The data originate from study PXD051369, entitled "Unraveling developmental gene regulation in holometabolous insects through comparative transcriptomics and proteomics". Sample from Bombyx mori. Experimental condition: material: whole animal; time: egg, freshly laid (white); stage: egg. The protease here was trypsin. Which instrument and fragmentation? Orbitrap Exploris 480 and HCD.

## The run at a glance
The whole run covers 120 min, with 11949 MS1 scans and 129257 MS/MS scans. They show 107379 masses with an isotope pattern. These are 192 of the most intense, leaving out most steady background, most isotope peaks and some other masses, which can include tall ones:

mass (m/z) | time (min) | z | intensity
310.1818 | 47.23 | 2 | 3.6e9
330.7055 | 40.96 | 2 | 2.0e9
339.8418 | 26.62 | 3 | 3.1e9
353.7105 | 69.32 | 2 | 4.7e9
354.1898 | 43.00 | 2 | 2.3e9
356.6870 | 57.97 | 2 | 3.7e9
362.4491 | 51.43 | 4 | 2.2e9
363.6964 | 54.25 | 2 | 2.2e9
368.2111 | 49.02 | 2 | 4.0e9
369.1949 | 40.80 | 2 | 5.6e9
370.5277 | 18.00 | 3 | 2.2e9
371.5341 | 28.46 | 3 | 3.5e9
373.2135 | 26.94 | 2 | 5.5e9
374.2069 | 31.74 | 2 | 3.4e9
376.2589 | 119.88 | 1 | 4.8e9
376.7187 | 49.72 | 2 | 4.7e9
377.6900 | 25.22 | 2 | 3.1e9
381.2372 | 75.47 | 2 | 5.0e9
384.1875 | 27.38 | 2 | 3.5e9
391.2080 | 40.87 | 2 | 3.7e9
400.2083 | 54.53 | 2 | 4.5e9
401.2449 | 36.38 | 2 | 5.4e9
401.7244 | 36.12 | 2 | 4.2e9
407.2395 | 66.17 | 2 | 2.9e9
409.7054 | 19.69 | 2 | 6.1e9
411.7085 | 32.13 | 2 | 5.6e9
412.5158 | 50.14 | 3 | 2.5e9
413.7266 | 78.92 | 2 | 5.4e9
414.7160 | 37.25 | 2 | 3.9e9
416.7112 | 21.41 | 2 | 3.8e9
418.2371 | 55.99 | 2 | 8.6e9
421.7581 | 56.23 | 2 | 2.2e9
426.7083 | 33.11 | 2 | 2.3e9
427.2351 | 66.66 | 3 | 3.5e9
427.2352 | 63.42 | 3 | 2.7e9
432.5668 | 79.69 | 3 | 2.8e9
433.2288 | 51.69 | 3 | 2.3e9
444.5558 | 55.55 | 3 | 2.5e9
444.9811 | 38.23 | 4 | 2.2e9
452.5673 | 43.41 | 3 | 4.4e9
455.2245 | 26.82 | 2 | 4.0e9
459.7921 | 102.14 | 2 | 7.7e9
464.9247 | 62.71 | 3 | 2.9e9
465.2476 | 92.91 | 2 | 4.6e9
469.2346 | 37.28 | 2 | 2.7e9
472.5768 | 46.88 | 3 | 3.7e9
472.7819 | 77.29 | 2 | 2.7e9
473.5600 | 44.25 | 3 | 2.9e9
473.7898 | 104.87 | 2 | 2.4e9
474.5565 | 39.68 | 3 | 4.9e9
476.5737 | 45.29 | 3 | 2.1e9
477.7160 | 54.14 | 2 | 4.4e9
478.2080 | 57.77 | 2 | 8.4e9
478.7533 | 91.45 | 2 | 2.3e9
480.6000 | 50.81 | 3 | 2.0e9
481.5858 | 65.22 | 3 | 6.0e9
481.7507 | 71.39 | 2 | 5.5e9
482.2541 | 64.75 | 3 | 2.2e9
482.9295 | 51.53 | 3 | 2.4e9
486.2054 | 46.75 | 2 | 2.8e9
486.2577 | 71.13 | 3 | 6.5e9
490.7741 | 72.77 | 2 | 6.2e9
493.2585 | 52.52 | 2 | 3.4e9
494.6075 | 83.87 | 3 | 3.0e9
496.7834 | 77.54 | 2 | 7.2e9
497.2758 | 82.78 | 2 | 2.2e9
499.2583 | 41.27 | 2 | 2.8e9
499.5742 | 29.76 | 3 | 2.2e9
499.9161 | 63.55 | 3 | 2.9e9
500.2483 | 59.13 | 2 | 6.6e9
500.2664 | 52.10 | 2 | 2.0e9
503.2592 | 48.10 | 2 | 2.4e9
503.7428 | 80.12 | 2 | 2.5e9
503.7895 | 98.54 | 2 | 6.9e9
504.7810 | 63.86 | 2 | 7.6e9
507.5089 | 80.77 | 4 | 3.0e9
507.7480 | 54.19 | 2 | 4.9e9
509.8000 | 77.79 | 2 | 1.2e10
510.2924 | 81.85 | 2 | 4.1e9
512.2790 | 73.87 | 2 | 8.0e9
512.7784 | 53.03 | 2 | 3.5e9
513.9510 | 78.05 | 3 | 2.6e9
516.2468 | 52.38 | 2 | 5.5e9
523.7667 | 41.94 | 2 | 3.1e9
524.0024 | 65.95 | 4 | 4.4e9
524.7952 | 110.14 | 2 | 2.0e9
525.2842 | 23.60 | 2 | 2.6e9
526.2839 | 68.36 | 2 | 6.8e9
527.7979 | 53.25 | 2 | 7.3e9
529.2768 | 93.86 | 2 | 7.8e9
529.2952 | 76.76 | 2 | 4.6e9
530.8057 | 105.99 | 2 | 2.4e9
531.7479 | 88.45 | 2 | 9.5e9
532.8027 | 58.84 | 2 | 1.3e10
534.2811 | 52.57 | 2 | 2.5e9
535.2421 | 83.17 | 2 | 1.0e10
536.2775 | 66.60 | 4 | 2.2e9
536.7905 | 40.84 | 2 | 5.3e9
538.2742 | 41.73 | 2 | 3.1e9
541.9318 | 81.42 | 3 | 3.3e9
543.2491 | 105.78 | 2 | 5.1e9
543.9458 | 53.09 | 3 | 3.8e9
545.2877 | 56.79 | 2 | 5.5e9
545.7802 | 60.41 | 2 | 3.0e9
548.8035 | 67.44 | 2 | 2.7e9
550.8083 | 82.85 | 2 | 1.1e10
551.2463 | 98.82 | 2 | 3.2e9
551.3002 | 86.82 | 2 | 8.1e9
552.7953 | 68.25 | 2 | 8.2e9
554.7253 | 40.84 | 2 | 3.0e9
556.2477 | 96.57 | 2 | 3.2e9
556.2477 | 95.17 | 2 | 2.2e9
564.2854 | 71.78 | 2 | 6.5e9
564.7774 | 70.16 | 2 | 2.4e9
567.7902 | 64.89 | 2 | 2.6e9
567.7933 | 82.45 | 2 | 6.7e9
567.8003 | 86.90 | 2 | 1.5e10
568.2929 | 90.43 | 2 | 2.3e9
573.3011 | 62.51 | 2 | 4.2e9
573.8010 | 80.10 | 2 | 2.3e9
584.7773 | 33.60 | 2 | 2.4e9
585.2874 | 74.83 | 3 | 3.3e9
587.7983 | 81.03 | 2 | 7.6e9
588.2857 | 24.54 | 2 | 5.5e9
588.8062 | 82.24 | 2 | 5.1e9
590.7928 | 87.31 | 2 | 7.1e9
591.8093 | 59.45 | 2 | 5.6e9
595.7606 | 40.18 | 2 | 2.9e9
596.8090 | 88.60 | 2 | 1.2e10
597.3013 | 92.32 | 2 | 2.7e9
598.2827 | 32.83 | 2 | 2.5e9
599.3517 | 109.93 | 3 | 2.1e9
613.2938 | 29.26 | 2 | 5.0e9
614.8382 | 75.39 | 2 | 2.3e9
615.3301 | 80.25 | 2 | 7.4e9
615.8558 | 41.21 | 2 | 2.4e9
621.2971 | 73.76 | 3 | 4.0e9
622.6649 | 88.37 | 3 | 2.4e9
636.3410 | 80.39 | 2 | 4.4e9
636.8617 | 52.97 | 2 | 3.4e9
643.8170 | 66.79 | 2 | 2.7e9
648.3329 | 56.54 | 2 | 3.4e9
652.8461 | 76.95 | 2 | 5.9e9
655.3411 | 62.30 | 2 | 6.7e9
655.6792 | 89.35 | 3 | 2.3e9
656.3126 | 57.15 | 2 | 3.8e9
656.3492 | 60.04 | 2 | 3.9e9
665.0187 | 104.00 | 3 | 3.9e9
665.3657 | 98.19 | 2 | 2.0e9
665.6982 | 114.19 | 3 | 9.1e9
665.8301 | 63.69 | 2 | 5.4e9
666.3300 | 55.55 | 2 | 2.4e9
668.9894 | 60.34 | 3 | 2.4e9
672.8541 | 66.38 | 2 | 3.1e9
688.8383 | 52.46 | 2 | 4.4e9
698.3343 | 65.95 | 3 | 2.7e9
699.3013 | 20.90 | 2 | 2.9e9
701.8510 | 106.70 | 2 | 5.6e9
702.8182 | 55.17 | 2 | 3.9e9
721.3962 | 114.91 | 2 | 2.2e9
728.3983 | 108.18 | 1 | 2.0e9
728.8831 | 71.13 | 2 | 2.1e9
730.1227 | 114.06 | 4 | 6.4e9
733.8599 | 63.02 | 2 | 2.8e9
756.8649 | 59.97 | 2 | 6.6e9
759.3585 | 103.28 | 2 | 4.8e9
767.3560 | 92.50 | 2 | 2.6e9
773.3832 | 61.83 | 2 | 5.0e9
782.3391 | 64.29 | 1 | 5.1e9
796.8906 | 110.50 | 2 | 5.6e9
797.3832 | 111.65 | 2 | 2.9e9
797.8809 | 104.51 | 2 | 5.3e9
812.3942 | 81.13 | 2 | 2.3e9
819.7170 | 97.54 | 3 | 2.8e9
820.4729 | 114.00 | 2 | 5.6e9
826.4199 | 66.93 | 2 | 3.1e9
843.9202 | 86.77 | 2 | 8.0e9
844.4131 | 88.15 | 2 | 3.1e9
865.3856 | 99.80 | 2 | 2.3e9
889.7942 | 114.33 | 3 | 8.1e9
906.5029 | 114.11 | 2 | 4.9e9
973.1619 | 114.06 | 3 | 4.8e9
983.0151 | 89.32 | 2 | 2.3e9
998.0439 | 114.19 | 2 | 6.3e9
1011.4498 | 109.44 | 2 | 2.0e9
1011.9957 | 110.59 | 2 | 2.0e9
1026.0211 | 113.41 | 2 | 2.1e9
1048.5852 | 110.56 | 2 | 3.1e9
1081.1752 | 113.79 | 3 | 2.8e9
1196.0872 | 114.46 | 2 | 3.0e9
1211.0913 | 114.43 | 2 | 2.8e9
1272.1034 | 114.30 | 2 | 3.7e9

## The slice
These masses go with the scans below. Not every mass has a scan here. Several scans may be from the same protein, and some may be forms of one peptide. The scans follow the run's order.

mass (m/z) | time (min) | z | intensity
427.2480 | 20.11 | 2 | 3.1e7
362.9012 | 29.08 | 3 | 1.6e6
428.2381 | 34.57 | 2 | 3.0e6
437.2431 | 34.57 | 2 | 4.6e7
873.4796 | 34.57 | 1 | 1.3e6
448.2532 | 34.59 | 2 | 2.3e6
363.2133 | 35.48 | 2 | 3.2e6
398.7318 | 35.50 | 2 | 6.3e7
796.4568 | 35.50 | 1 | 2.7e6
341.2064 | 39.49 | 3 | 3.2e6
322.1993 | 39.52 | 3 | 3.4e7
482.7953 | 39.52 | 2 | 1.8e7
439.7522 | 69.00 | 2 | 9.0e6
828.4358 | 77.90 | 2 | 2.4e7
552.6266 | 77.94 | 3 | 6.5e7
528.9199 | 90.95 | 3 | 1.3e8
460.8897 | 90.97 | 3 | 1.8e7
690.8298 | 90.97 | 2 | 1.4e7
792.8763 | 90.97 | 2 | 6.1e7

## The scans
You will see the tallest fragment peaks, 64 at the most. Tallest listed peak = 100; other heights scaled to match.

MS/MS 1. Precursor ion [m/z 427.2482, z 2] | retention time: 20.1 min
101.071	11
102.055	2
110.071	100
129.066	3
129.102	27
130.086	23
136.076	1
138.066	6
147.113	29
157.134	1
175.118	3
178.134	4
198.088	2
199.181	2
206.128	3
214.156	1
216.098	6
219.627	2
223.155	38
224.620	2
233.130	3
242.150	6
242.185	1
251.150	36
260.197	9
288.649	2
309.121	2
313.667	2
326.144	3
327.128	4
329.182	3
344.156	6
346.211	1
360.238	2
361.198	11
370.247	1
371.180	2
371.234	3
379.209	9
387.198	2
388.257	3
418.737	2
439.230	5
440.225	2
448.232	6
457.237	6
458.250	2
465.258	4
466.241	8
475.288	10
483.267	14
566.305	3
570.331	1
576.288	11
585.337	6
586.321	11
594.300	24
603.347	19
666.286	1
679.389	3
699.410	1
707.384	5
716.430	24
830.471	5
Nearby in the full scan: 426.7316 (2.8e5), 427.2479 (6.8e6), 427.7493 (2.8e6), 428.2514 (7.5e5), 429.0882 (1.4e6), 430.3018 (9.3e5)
Candidate: HLQSQIK
Confidence: 0.99
Next best: none in contention
Interpreted peaks: 101.071: immonium Q; 110.071: immonium H; 129.102: y1-H2O; 130.086: y1-NH3; 147.113: y1; 198.088: internal QS-H2O; 214.156: internal LQ-CO; 216.098: internal QS; 223.155: a2; 224.620: b4-H2O²⁺; 242.150: internal LQ; 242.185: y2-H2O; 251.150: b2; 260.197: y2; 288.649: b5-H2O²⁺; 326.144: internal QSQ-H2O; 329.182: internal LQS; 344.156: internal QSQ; 361.198: b3-H2O; 370.247: y3-H2O; 379.209: b3; 388.257: y3; 418.737: precursor-NH3²⁺; 448.232: b4-H2O; 466.241: b4; 475.288: y4; 566.305: a5; 576.288: b5-H2O; 585.337: y5-H2O; 586.321: y5-NH3; 594.300: b5; 603.347: y5; 679.389: a6; 699.410: y6-NH3; 707.384: b6; 716.430: y6

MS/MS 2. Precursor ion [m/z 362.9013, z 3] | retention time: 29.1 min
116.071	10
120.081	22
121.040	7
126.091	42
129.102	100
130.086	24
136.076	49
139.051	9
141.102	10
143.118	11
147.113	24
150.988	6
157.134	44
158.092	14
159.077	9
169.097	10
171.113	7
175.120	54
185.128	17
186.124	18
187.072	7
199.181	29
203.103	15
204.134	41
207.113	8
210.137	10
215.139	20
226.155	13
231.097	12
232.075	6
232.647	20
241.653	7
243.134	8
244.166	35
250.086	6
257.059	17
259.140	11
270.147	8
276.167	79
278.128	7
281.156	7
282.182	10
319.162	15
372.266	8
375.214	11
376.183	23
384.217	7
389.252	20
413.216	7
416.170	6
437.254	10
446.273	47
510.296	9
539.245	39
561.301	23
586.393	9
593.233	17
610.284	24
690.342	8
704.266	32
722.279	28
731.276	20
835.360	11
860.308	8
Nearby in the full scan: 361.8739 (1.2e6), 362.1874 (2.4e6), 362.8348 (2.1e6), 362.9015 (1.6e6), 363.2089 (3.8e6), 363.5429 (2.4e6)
Candidate: TTK(+57.02)ITLKPK
Confidence: 0.35
Next best: something else (confidence 0.65)
Interpreted peaks: 129.102: y1-H2O; 130.086: y1-NH3; 147.113: y1; 203.103: b2; 226.155: y2-H2O; 244.166: y2; 586.393: y5

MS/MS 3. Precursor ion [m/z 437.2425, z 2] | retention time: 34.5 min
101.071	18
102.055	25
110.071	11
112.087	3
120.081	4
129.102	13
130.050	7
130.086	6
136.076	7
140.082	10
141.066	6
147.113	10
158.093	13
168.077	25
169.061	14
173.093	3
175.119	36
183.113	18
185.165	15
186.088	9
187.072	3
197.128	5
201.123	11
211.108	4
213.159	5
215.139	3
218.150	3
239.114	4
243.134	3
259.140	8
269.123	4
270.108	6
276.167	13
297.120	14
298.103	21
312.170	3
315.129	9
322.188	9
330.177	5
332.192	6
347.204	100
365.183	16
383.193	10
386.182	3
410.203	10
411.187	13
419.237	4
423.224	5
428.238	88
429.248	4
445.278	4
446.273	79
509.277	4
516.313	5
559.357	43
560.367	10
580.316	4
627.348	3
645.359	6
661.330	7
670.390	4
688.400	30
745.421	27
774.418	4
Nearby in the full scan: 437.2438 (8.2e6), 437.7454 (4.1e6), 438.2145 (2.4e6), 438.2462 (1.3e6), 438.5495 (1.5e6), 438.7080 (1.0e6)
Candidate: QGELVATR
Confidence: 0.99
Next best: none in contention
Interpreted peaks: 101.071: a1; 102.055: immonium E; 112.087: immonium R-NH3; 158.093: a2; 168.077: b2-H2O; 169.061: b2-NH3; 173.093: internal AT; 175.119: y1; 185.165: internal LV-CO; 186.088: b2; 187.072: internal GE; 213.159: internal LV; 215.139: internal EL-CO; 243.134: internal EL; 259.140: y2-NH3; 276.167: y2; 297.120: b3-H2O; 298.103: b3-NH3; 315.129: b3; 330.177: y3-NH3; 347.204: y3; 410.203: b4-H2O; 411.187: b4-NH3; 428.238: precursor-H2O²⁺; 429.248: y4-NH3; 446.273: y4; 509.277: b5-H2O; 559.357: y5; 670.390: y6-H2O; 688.400: y6; 745.421: y7

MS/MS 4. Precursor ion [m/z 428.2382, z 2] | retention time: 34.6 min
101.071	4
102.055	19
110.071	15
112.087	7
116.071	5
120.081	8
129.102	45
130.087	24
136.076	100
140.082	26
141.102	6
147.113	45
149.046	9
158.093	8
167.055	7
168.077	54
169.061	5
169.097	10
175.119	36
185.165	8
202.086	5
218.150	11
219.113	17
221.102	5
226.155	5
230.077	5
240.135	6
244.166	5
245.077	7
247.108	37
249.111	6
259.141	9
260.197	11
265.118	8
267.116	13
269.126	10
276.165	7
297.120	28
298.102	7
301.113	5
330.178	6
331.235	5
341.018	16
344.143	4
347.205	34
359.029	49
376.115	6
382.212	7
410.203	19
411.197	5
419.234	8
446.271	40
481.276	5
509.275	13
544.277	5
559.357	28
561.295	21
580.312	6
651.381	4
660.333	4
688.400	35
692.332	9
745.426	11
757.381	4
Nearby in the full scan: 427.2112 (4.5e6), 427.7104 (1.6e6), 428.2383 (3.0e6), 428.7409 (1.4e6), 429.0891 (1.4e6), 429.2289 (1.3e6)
Candidate: no peptide assigned

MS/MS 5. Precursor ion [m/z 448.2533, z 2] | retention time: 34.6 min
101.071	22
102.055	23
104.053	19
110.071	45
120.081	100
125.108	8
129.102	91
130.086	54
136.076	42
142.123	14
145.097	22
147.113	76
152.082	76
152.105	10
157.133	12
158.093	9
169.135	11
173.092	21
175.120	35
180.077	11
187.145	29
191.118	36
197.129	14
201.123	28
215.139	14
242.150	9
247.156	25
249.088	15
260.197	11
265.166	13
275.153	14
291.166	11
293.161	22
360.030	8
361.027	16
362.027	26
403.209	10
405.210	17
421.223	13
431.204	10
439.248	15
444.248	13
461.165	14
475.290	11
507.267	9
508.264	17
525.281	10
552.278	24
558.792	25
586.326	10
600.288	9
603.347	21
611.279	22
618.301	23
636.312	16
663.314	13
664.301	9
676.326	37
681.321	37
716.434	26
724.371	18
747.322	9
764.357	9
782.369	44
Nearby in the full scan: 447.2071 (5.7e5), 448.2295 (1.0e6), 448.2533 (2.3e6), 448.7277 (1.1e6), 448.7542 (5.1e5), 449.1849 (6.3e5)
Against scan 1, this peptide measures about 42.01 Da heavier. The peaks in common include scan 1's y1, y2, y4, y5 and y6. Moved by the same mass: scan 1's b2 to 293.161, b3 to 421.223, b5 to 636.312.
Candidate: (+42.01)-HLQSQIK
Confidence: 0.85
Next best: something else (confidence 0.15)
Interpreted peaks: 101.071: immonium Q; 110.071: immonium H; 129.102: y1-H2O; 130.086: y1-NH3; 147.113: y1; 152.082: a1; 180.077: b1; 260.197: y2; 265.166: a2; 275.153: b2-H2O; 293.161: b2; 403.209: b3-H2O; 421.223: b3; 439.248: precursor-H2O²⁺; 475.290: y4; 586.326: y5-NH3; 603.347: y5; 618.301: b5-H2O; 636.312: b5; 716.434: y6

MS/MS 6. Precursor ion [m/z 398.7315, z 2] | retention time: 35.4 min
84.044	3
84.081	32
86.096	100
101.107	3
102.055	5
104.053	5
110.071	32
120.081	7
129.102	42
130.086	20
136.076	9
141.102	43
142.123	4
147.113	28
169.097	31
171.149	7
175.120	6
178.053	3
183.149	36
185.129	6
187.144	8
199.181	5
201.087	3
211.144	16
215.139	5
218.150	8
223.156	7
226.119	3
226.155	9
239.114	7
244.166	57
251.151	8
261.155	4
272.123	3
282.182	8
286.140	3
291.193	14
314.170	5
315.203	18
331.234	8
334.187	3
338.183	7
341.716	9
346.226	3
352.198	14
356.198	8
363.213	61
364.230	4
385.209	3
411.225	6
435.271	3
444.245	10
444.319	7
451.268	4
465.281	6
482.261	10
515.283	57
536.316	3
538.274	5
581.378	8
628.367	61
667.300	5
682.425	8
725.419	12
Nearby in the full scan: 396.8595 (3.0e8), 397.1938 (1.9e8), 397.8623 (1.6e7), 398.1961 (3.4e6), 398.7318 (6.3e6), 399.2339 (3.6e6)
Candidate: APLAEAPK
Confidence: 0.99
Next best: none in contention
Interpreted peaks: 84.044: immonium E-H2O; 84.081: immonium K-NH3; 86.096: immonium L/I; 101.107: immonium K; 102.055: immonium E; 129.102: y1-H2O; 130.086: y1-NH3; 141.102: a2; 147.113: y1; 169.097: b2; 183.149: internal PL-CO; 185.129: internal LA; 201.087: internal AE; 211.144: internal PL; 226.155: y2-H2O; 244.166: y2; 272.123: internal AEA; 282.182: b3; 314.170: internal LAE; 315.203: y3; 363.213: y7²⁺; 385.209: internal LAEA; 411.225: internal PLAE; 444.245: y4; 482.261: b5; 515.283: y5; 628.367: y6; 725.419: y7

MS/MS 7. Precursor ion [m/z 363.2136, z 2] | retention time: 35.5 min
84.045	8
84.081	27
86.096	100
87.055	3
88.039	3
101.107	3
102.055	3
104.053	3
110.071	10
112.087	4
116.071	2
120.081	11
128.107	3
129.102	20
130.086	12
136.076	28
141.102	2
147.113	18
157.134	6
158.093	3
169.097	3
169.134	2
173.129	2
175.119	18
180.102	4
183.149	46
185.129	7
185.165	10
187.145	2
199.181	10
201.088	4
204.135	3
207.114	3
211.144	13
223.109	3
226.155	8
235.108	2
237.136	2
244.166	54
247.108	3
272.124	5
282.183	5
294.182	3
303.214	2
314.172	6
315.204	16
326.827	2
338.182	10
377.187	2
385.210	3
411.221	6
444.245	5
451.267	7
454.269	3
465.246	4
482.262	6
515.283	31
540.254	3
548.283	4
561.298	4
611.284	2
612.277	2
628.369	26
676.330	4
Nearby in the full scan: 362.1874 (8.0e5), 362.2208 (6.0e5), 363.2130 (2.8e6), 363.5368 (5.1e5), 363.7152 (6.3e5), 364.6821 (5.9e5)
Against scan 6, the neutral mass is about 71.04 Da lighter. The two peak together, so the shorter may have broken off the longer in the ion source. Recurring here: that scan's y1, y2, y3, y4, y5 and y6. Moved by the same mass: that scan's b3 to 211.144 (b2 here), b5 to 411.221 (b4 here).
Candidate: PLAEAPK
Confidence: 0.99
Next best: none in contention
Interpreted peaks: 84.045: immonium E-H2O; 84.081: immonium K-NH3; 86.096: immonium L/I; 101.107: immonium K; 102.055: immonium E; 129.102: y1-H2O; 130.086: y1-NH3; 141.102: internal AP-CO; 147.113: y1; 157.134: internal LA-CO; 169.097: internal AP; 183.149: a2; 185.129: internal LA; 201.088: internal AE; 211.144: b2; 226.155: y2-H2O; 244.166: y2; 272.124: internal AEA; 282.183: b3; 314.172: internal LAE; 315.204: y3; 385.210: internal LAEA; 411.221: b4; 444.245: y4; 454.269: a5; 482.262: b5; 515.283: y5; 561.298: b6-H2O; 628.369: y6

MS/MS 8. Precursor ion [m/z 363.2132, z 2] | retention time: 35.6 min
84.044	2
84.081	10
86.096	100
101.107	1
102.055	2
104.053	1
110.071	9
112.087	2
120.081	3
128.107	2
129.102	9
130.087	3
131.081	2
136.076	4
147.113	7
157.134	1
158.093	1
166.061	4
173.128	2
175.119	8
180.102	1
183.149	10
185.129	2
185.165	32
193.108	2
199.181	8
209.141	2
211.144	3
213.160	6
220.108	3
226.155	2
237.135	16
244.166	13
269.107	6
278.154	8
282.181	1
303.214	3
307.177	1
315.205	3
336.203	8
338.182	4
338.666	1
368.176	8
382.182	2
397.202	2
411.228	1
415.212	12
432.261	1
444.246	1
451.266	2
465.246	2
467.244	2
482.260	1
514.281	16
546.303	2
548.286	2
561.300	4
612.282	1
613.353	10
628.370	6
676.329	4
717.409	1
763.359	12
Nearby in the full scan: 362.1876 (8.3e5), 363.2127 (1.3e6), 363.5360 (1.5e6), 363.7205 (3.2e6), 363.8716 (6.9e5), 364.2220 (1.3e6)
Same precursor as scan 7 and at about the same time. Recurring here: that scan's b3, b4, b5, y1, y2, y3, y4 and y6.
Candidate: PLAEAPK
Confidence: 0.85
Next best: something else (confidence 0.15)
Interpreted peaks: 84.044: immonium E-H2O; 84.081: immonium K-NH3; 86.096: immonium L/I; 101.107: immonium K; 102.055: immonium E; 129.102: y1-H2O; 130.087: y1-NH3; 147.113: y1; 183.149: a2; 211.144: b2; 226.155: y2-H2O; 244.166: y2; 282.181: b3; 315.205: y3; 411.228: b4; 444.246: y4; 482.260: b5; 561.300: b6-H2O; 628.370: y6

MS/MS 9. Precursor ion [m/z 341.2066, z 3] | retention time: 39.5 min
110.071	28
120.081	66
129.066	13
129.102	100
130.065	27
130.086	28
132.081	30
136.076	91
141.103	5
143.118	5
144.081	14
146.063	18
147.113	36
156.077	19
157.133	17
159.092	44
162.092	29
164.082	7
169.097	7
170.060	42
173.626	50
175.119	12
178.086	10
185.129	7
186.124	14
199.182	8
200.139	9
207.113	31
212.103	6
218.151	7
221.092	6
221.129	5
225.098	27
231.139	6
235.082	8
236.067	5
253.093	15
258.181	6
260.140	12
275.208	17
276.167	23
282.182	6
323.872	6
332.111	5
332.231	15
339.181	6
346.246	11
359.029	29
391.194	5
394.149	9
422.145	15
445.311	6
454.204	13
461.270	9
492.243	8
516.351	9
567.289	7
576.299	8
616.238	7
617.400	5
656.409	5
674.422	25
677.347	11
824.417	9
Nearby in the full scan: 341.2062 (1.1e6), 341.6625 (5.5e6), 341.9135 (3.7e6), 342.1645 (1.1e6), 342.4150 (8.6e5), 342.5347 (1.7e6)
Candidate: LAYGTALK(+57.02)K
Confidence: 0.70
Next best: something else (confidence 0.30)
Interpreted peaks: 129.102: y1-H2O; 130.086: y1-NH3; 136.076: immonium Y; 147.113: y1; 157.133: a2; 185.129: b2; 332.231: y2; 445.311: y3; 516.351: y4; 617.400: y5; 656.409: y6-H2O; 674.422: y6

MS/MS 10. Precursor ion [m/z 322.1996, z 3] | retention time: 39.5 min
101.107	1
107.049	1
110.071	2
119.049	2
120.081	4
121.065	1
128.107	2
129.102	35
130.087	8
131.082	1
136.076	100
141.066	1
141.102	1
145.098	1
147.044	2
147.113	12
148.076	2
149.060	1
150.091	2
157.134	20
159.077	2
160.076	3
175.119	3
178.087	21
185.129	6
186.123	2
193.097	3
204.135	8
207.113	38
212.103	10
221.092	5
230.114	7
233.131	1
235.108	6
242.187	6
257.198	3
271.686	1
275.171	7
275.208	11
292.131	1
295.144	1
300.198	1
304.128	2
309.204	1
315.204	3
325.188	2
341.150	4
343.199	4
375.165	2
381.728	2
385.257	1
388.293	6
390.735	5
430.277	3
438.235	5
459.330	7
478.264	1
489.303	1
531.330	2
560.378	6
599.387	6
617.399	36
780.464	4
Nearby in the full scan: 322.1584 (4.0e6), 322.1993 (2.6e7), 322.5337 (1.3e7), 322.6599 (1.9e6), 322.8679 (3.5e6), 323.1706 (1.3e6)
Candidate: LAYGTALKK
Confidence: 0.99
Next best: none in contention
Interpreted peaks: 101.107: immonium K; 129.102: y1-H2O; 130.087: y1-NH3; 131.082: internal GT-CO; 136.076: immonium Y; 141.066: internal GT-H2O; 147.113: y1; 157.134: a2; 159.077: internal GT; 185.129: b2; 193.097: internal YG-CO; 207.113: internal AY-CO; 212.103: internal GTA-H2O; 221.092: internal YG; 230.114: internal GTA; 235.108: internal AY; 242.187: internal LK; 257.198: y2-H2O; 271.686: y5-H2O²⁺; 275.208: y2; 292.131: internal AYG; 300.198: y6-H2O²⁺; 309.204: y6²⁺; 343.199: internal GTAL; 381.728: y7-H2O²⁺; 388.293: y3; 390.735: y7²⁺; 459.330: y4; 560.378: y5; 599.387: y6-H2O; 617.399: y6; 780.464: y7

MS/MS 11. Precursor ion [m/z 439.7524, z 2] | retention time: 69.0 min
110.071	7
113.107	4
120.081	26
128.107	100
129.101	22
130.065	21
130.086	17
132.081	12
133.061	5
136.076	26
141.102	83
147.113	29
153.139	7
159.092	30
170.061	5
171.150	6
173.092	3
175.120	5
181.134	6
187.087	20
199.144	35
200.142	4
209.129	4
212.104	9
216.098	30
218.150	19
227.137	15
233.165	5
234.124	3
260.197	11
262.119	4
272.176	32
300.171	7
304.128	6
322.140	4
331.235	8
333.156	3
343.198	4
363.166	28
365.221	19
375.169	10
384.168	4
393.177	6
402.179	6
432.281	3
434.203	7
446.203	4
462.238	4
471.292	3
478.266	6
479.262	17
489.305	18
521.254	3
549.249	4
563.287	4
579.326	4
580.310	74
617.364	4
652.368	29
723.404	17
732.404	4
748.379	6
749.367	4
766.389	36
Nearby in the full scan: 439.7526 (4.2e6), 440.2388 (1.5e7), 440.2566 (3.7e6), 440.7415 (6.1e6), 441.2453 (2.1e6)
Candidate: (+42.01)-LAYGTALK
Confidence: 0.85
Next best: something else (confidence 0.15)
Interpreted peaks: 128.107: a1; 129.101: y1-H2O; 130.086: y1-NH3; 136.076: immonium Y; 147.113: y1; 199.144: a2; 209.129: b2-H2O; 227.137: b2; 260.197: y2; 304.128: internal YGT-H2O; 322.140: internal YGT; 331.235: y3; 343.198: internal GTAL; 393.177: internal AYGT; 432.281: y4; 471.292: y5-H2O; 489.305: y5; 652.368: y6; 723.404: y7

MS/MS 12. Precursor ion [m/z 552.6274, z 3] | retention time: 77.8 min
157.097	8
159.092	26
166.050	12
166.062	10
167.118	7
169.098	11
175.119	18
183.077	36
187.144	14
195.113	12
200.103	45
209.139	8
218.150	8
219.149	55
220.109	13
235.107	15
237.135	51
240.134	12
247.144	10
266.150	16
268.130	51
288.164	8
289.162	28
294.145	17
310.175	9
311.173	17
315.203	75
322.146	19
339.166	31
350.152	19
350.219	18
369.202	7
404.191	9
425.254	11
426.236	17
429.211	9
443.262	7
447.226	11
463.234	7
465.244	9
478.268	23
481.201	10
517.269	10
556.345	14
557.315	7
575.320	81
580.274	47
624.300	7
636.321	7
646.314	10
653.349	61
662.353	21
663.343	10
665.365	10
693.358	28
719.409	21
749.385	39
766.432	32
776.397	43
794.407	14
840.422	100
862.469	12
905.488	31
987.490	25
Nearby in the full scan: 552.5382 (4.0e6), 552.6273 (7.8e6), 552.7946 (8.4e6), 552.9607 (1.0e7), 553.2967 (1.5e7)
Candidate: VHIDDITLSSPPAYK
Confidence: 0.99
Next best: none in contention
Interpreted peaks: 209.139: a2; 237.135: b2; 266.150: internal PPA; 288.164: y5²⁺; 310.175: y2; 350.219: b3; 429.211: internal PPAY; 465.244: b4; 478.268: y4; 575.320: y5; 580.274: b5; 662.353: y6; 665.365: a6; 693.358: b6; 749.385: y7; 776.397: b7-H2O; 794.407: b7; 862.469: y8
Probable second peptide in the scan: AQWYLQPAK, charge 2, m/z 552.80; its peaks: 200.103: b2; 218.150: y2; 315.203: y3; 443.262: y4; 556.345: y5; 719.409: y6; 905.488: y7

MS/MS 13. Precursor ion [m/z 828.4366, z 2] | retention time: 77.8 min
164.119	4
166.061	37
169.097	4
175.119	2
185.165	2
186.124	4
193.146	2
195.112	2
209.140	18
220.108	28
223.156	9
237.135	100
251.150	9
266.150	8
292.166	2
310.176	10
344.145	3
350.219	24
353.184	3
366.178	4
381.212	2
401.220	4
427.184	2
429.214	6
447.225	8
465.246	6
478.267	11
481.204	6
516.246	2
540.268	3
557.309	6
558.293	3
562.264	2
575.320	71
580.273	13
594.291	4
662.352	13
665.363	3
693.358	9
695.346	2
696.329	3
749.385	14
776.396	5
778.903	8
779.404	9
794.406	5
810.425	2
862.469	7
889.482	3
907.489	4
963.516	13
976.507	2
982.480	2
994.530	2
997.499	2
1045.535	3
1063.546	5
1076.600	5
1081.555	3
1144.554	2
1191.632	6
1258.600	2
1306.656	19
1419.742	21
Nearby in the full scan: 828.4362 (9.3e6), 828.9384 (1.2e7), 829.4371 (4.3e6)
The same neutral mass as scan 12, in a different charge state and at about the same time. The peaks in common include scan 12's b6, b7, y2, y4, y5, y6, y7 and y8.
Candidate: VHIDDITLSSPPAYK
Confidence: 0.99
Next best: none in contention
Interpreted peaks: 169.097: internal PA; 195.112: internal PP; 209.140: a2; 223.156: internal HI-CO; 237.135: b2; 251.150: internal HI; 266.150: internal PPA; 292.166: y2-H2O; 310.176: y2; 344.145: internal IDD; 350.219: b3; 353.184: internal SPPA; 366.178: internal HID; 381.212: y3; 429.214: internal PPAY; 465.246: b4; 478.267: y4; 481.204: internal HIDD; 558.293: y5-NH3; 562.264: b5-H2O; 575.320: y5; 580.273: b5; 662.352: y6; 665.363: a6; 693.358: b6; 749.385: y7; 776.396: b7-H2O; 778.903: y14²⁺; 779.404: y14²⁺ isotope; 794.406: b7; 862.469: y8; 889.482: b8-H2O; 907.489: b8; 963.516: y9; 976.507: b9-H2O; 994.530: b9; 1063.546: b10-H2O; 1076.600: y10; 1081.555: b10; 1191.632: y11; 1306.656: y12; 1419.742: y13

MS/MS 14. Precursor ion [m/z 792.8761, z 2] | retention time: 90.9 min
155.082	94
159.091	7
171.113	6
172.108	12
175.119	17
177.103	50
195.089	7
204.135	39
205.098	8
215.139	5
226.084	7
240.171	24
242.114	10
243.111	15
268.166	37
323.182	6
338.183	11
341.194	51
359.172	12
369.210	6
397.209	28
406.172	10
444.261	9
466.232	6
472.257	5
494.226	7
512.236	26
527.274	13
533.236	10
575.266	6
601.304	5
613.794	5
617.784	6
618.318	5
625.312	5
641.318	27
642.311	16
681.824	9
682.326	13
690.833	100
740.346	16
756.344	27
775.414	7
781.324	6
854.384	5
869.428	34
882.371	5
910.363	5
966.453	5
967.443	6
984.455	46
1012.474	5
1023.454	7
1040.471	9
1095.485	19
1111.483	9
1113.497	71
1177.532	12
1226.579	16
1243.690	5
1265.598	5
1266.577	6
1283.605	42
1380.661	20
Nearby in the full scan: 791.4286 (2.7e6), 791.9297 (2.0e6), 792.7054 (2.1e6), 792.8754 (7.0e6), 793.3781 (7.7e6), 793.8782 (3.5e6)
Candidate: GFPGIEDLDNWHGK
Confidence: 0.99
Next best: none in contention
Interpreted peaks: 155.082: internal PG; 159.091: immonium W; 171.113: internal GI; 177.103: a2; 195.089: internal HG; 204.135: y2; 205.098: b2; 268.166: internal PGI; 323.182: y3-H2O; 341.194: y3; 359.172: b4; 397.209: internal PGIE; 444.261: a5; 472.257: b5; 512.236: internal PGIED; 527.274: y4; 601.304: b6; 613.794: y10²⁺; 641.318: y5; 642.311: y11²⁺; 681.824: y12-H2O²⁺; 682.326: y12-NH3²⁺; 690.833: y12²⁺; 756.344: y6; 869.428: y7; 966.453: y8-H2O; 984.455: y8; 1040.471: b10-H2O; 1095.485: y9-H2O; 1113.497: y9; 1226.579: y10; 1265.598: y11-H2O; 1266.577: y11-NH3; 1283.605: y11; 1380.661: y12

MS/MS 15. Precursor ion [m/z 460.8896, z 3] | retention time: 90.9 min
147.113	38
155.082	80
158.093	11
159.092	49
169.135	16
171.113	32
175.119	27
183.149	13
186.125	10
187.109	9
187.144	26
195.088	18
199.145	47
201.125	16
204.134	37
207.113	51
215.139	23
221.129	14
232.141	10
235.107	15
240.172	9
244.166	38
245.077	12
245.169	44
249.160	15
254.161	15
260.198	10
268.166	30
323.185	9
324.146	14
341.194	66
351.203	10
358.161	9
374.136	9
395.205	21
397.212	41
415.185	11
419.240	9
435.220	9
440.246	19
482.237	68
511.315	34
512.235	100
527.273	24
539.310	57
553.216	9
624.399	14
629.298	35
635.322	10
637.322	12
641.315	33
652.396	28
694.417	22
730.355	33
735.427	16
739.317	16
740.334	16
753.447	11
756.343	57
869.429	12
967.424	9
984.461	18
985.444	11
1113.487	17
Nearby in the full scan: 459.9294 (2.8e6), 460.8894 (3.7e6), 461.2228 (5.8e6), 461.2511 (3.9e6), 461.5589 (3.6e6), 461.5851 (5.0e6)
Compared with scan 14, the neutral mass is about 204.09 Da lighter. The two peak together, so the shorter may have broken off the longer in the ion source. Recurring here: scan 14's y2, y3, y4, y5, y6, y7, y8 and y9. Moved by the same mass: scan 14's b4 to 155.082 (b2 here), b5 to 268.166 (b3 here), b6 to 397.212 (b4 here).
Candidate: PGIEDLDNWHGK
Confidence: 0.99
Next best: none in contention
Interpreted peaks: 147.113: y1; 155.082: b2; 159.092: immonium W; 171.113: internal GI; 186.125: y2-H2O; 187.109: y2-NH3; 195.088: internal HG; 204.134: y2; 240.172: a3; 245.077: internal ED; 268.166: b3; 323.185: y3-H2O; 324.146: internal WH; 341.194: y3; 358.161: internal IED; 397.212: b4; 415.185: internal GIED; 435.220: y7²⁺; 512.235: b5; 527.273: y4; 553.216: internal DNWH; 641.315: y5; 739.317: y6-NH3; 756.343: y6; 869.429: y7; 967.424: y8-NH3; 984.461: y8; 1113.487: y9

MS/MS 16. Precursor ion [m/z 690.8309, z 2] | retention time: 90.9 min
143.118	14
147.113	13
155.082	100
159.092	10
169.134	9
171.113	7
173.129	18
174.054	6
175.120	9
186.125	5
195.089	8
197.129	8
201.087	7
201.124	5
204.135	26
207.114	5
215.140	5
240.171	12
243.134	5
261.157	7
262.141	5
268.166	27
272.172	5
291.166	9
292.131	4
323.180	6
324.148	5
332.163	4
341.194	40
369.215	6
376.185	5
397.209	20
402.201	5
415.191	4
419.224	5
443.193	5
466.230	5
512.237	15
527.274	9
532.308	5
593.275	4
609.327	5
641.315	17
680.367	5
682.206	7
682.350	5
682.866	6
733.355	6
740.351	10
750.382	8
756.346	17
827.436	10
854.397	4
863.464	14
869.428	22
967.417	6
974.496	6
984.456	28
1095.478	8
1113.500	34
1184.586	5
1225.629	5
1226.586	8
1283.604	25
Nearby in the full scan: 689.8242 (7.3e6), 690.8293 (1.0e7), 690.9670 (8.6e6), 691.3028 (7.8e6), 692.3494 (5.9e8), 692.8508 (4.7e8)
Same neutral mass as scan 15, at another charge and at about the same time. Recurring here: scan 15's y2, y3, y4, y5, y6, y7, y8 and y9.
Candidate: PGIEDLDNWHGK
Confidence: 0.99
Next best: none in contention
Interpreted peaks: 143.118: internal GI-CO; 147.113: y1; 155.082: b2; 159.092: immonium W; 171.113: internal GI; 186.125: y2-H2O; 195.089: internal HG; 204.135: y2; 215.140: internal IE-CO; 240.171: a3; 243.134: internal IE; 268.166: b3; 324.148: internal WH; 341.194: y3; 369.215: a4; 397.209: b4; 512.237: b5; 527.274: y4; 641.315: y5; 740.351: b7; 756.346: y6; 854.397: b8; 869.428: y7; 984.456: y8; 1113.500: y9; 1226.586: y10; 1283.604: y11

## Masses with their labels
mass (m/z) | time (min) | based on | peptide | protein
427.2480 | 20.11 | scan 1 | HLQSQIK | transketolase (Q2F645)
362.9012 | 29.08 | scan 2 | TTK(+57.02)ITLKPK (only a guess) | transketolase (Q2F645), if the peptide is right
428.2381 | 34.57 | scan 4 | unlabelled | -
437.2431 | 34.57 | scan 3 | QGELVATR | transketolase (Q2F645)
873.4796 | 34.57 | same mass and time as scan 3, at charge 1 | QGELVATR | transketolase (Q2F645)
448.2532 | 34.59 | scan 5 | (+42.01)-HLQSQIK | transketolase (Q2F645)
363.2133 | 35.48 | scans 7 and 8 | PLAEAPK | transketolase (Q2F645)
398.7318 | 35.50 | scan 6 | APLAEAPK | transketolase (Q2F645)
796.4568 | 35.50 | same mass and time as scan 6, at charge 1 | APLAEAPK | transketolase (Q2F645)
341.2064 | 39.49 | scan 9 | LAYGTALK(+57.02)K (uncertain) | transketolase (Q2F645), if the peptide is right
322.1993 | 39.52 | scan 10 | LAYGTALKK | transketolase (Q2F645)
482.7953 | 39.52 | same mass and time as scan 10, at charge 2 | LAYGTALKK | transketolase (Q2F645)
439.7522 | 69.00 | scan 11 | (+42.01)-LAYGTALK | transketolase (Q2F645)
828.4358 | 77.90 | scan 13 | VHIDDITLSSPPAYK | transketolase (Q2F645)
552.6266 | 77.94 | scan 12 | VHIDDITLSSPPAYK | transketolase (Q2F645)
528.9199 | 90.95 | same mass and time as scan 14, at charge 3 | GFPGIEDLDNWHGK | transketolase (Q2F645)
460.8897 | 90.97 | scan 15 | PGIEDLDNWHGK | transketolase (Q2F645)
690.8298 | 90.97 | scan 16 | PGIEDLDNWHGK | transketolase (Q2F645)
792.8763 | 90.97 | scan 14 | GFPGIEDLDNWHGK | transketolase (Q2F645)

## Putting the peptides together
- Scans 1, 3, 5, 6, 7, 8, 10, 11, 12, 13, 14, 15 and 16: 9 peptides of transketolase (692848, Q2F645). These scans cover residues 247-260, 272-278 and 288-327 of its 622 residues. Scans 2 and 9 may belong here too.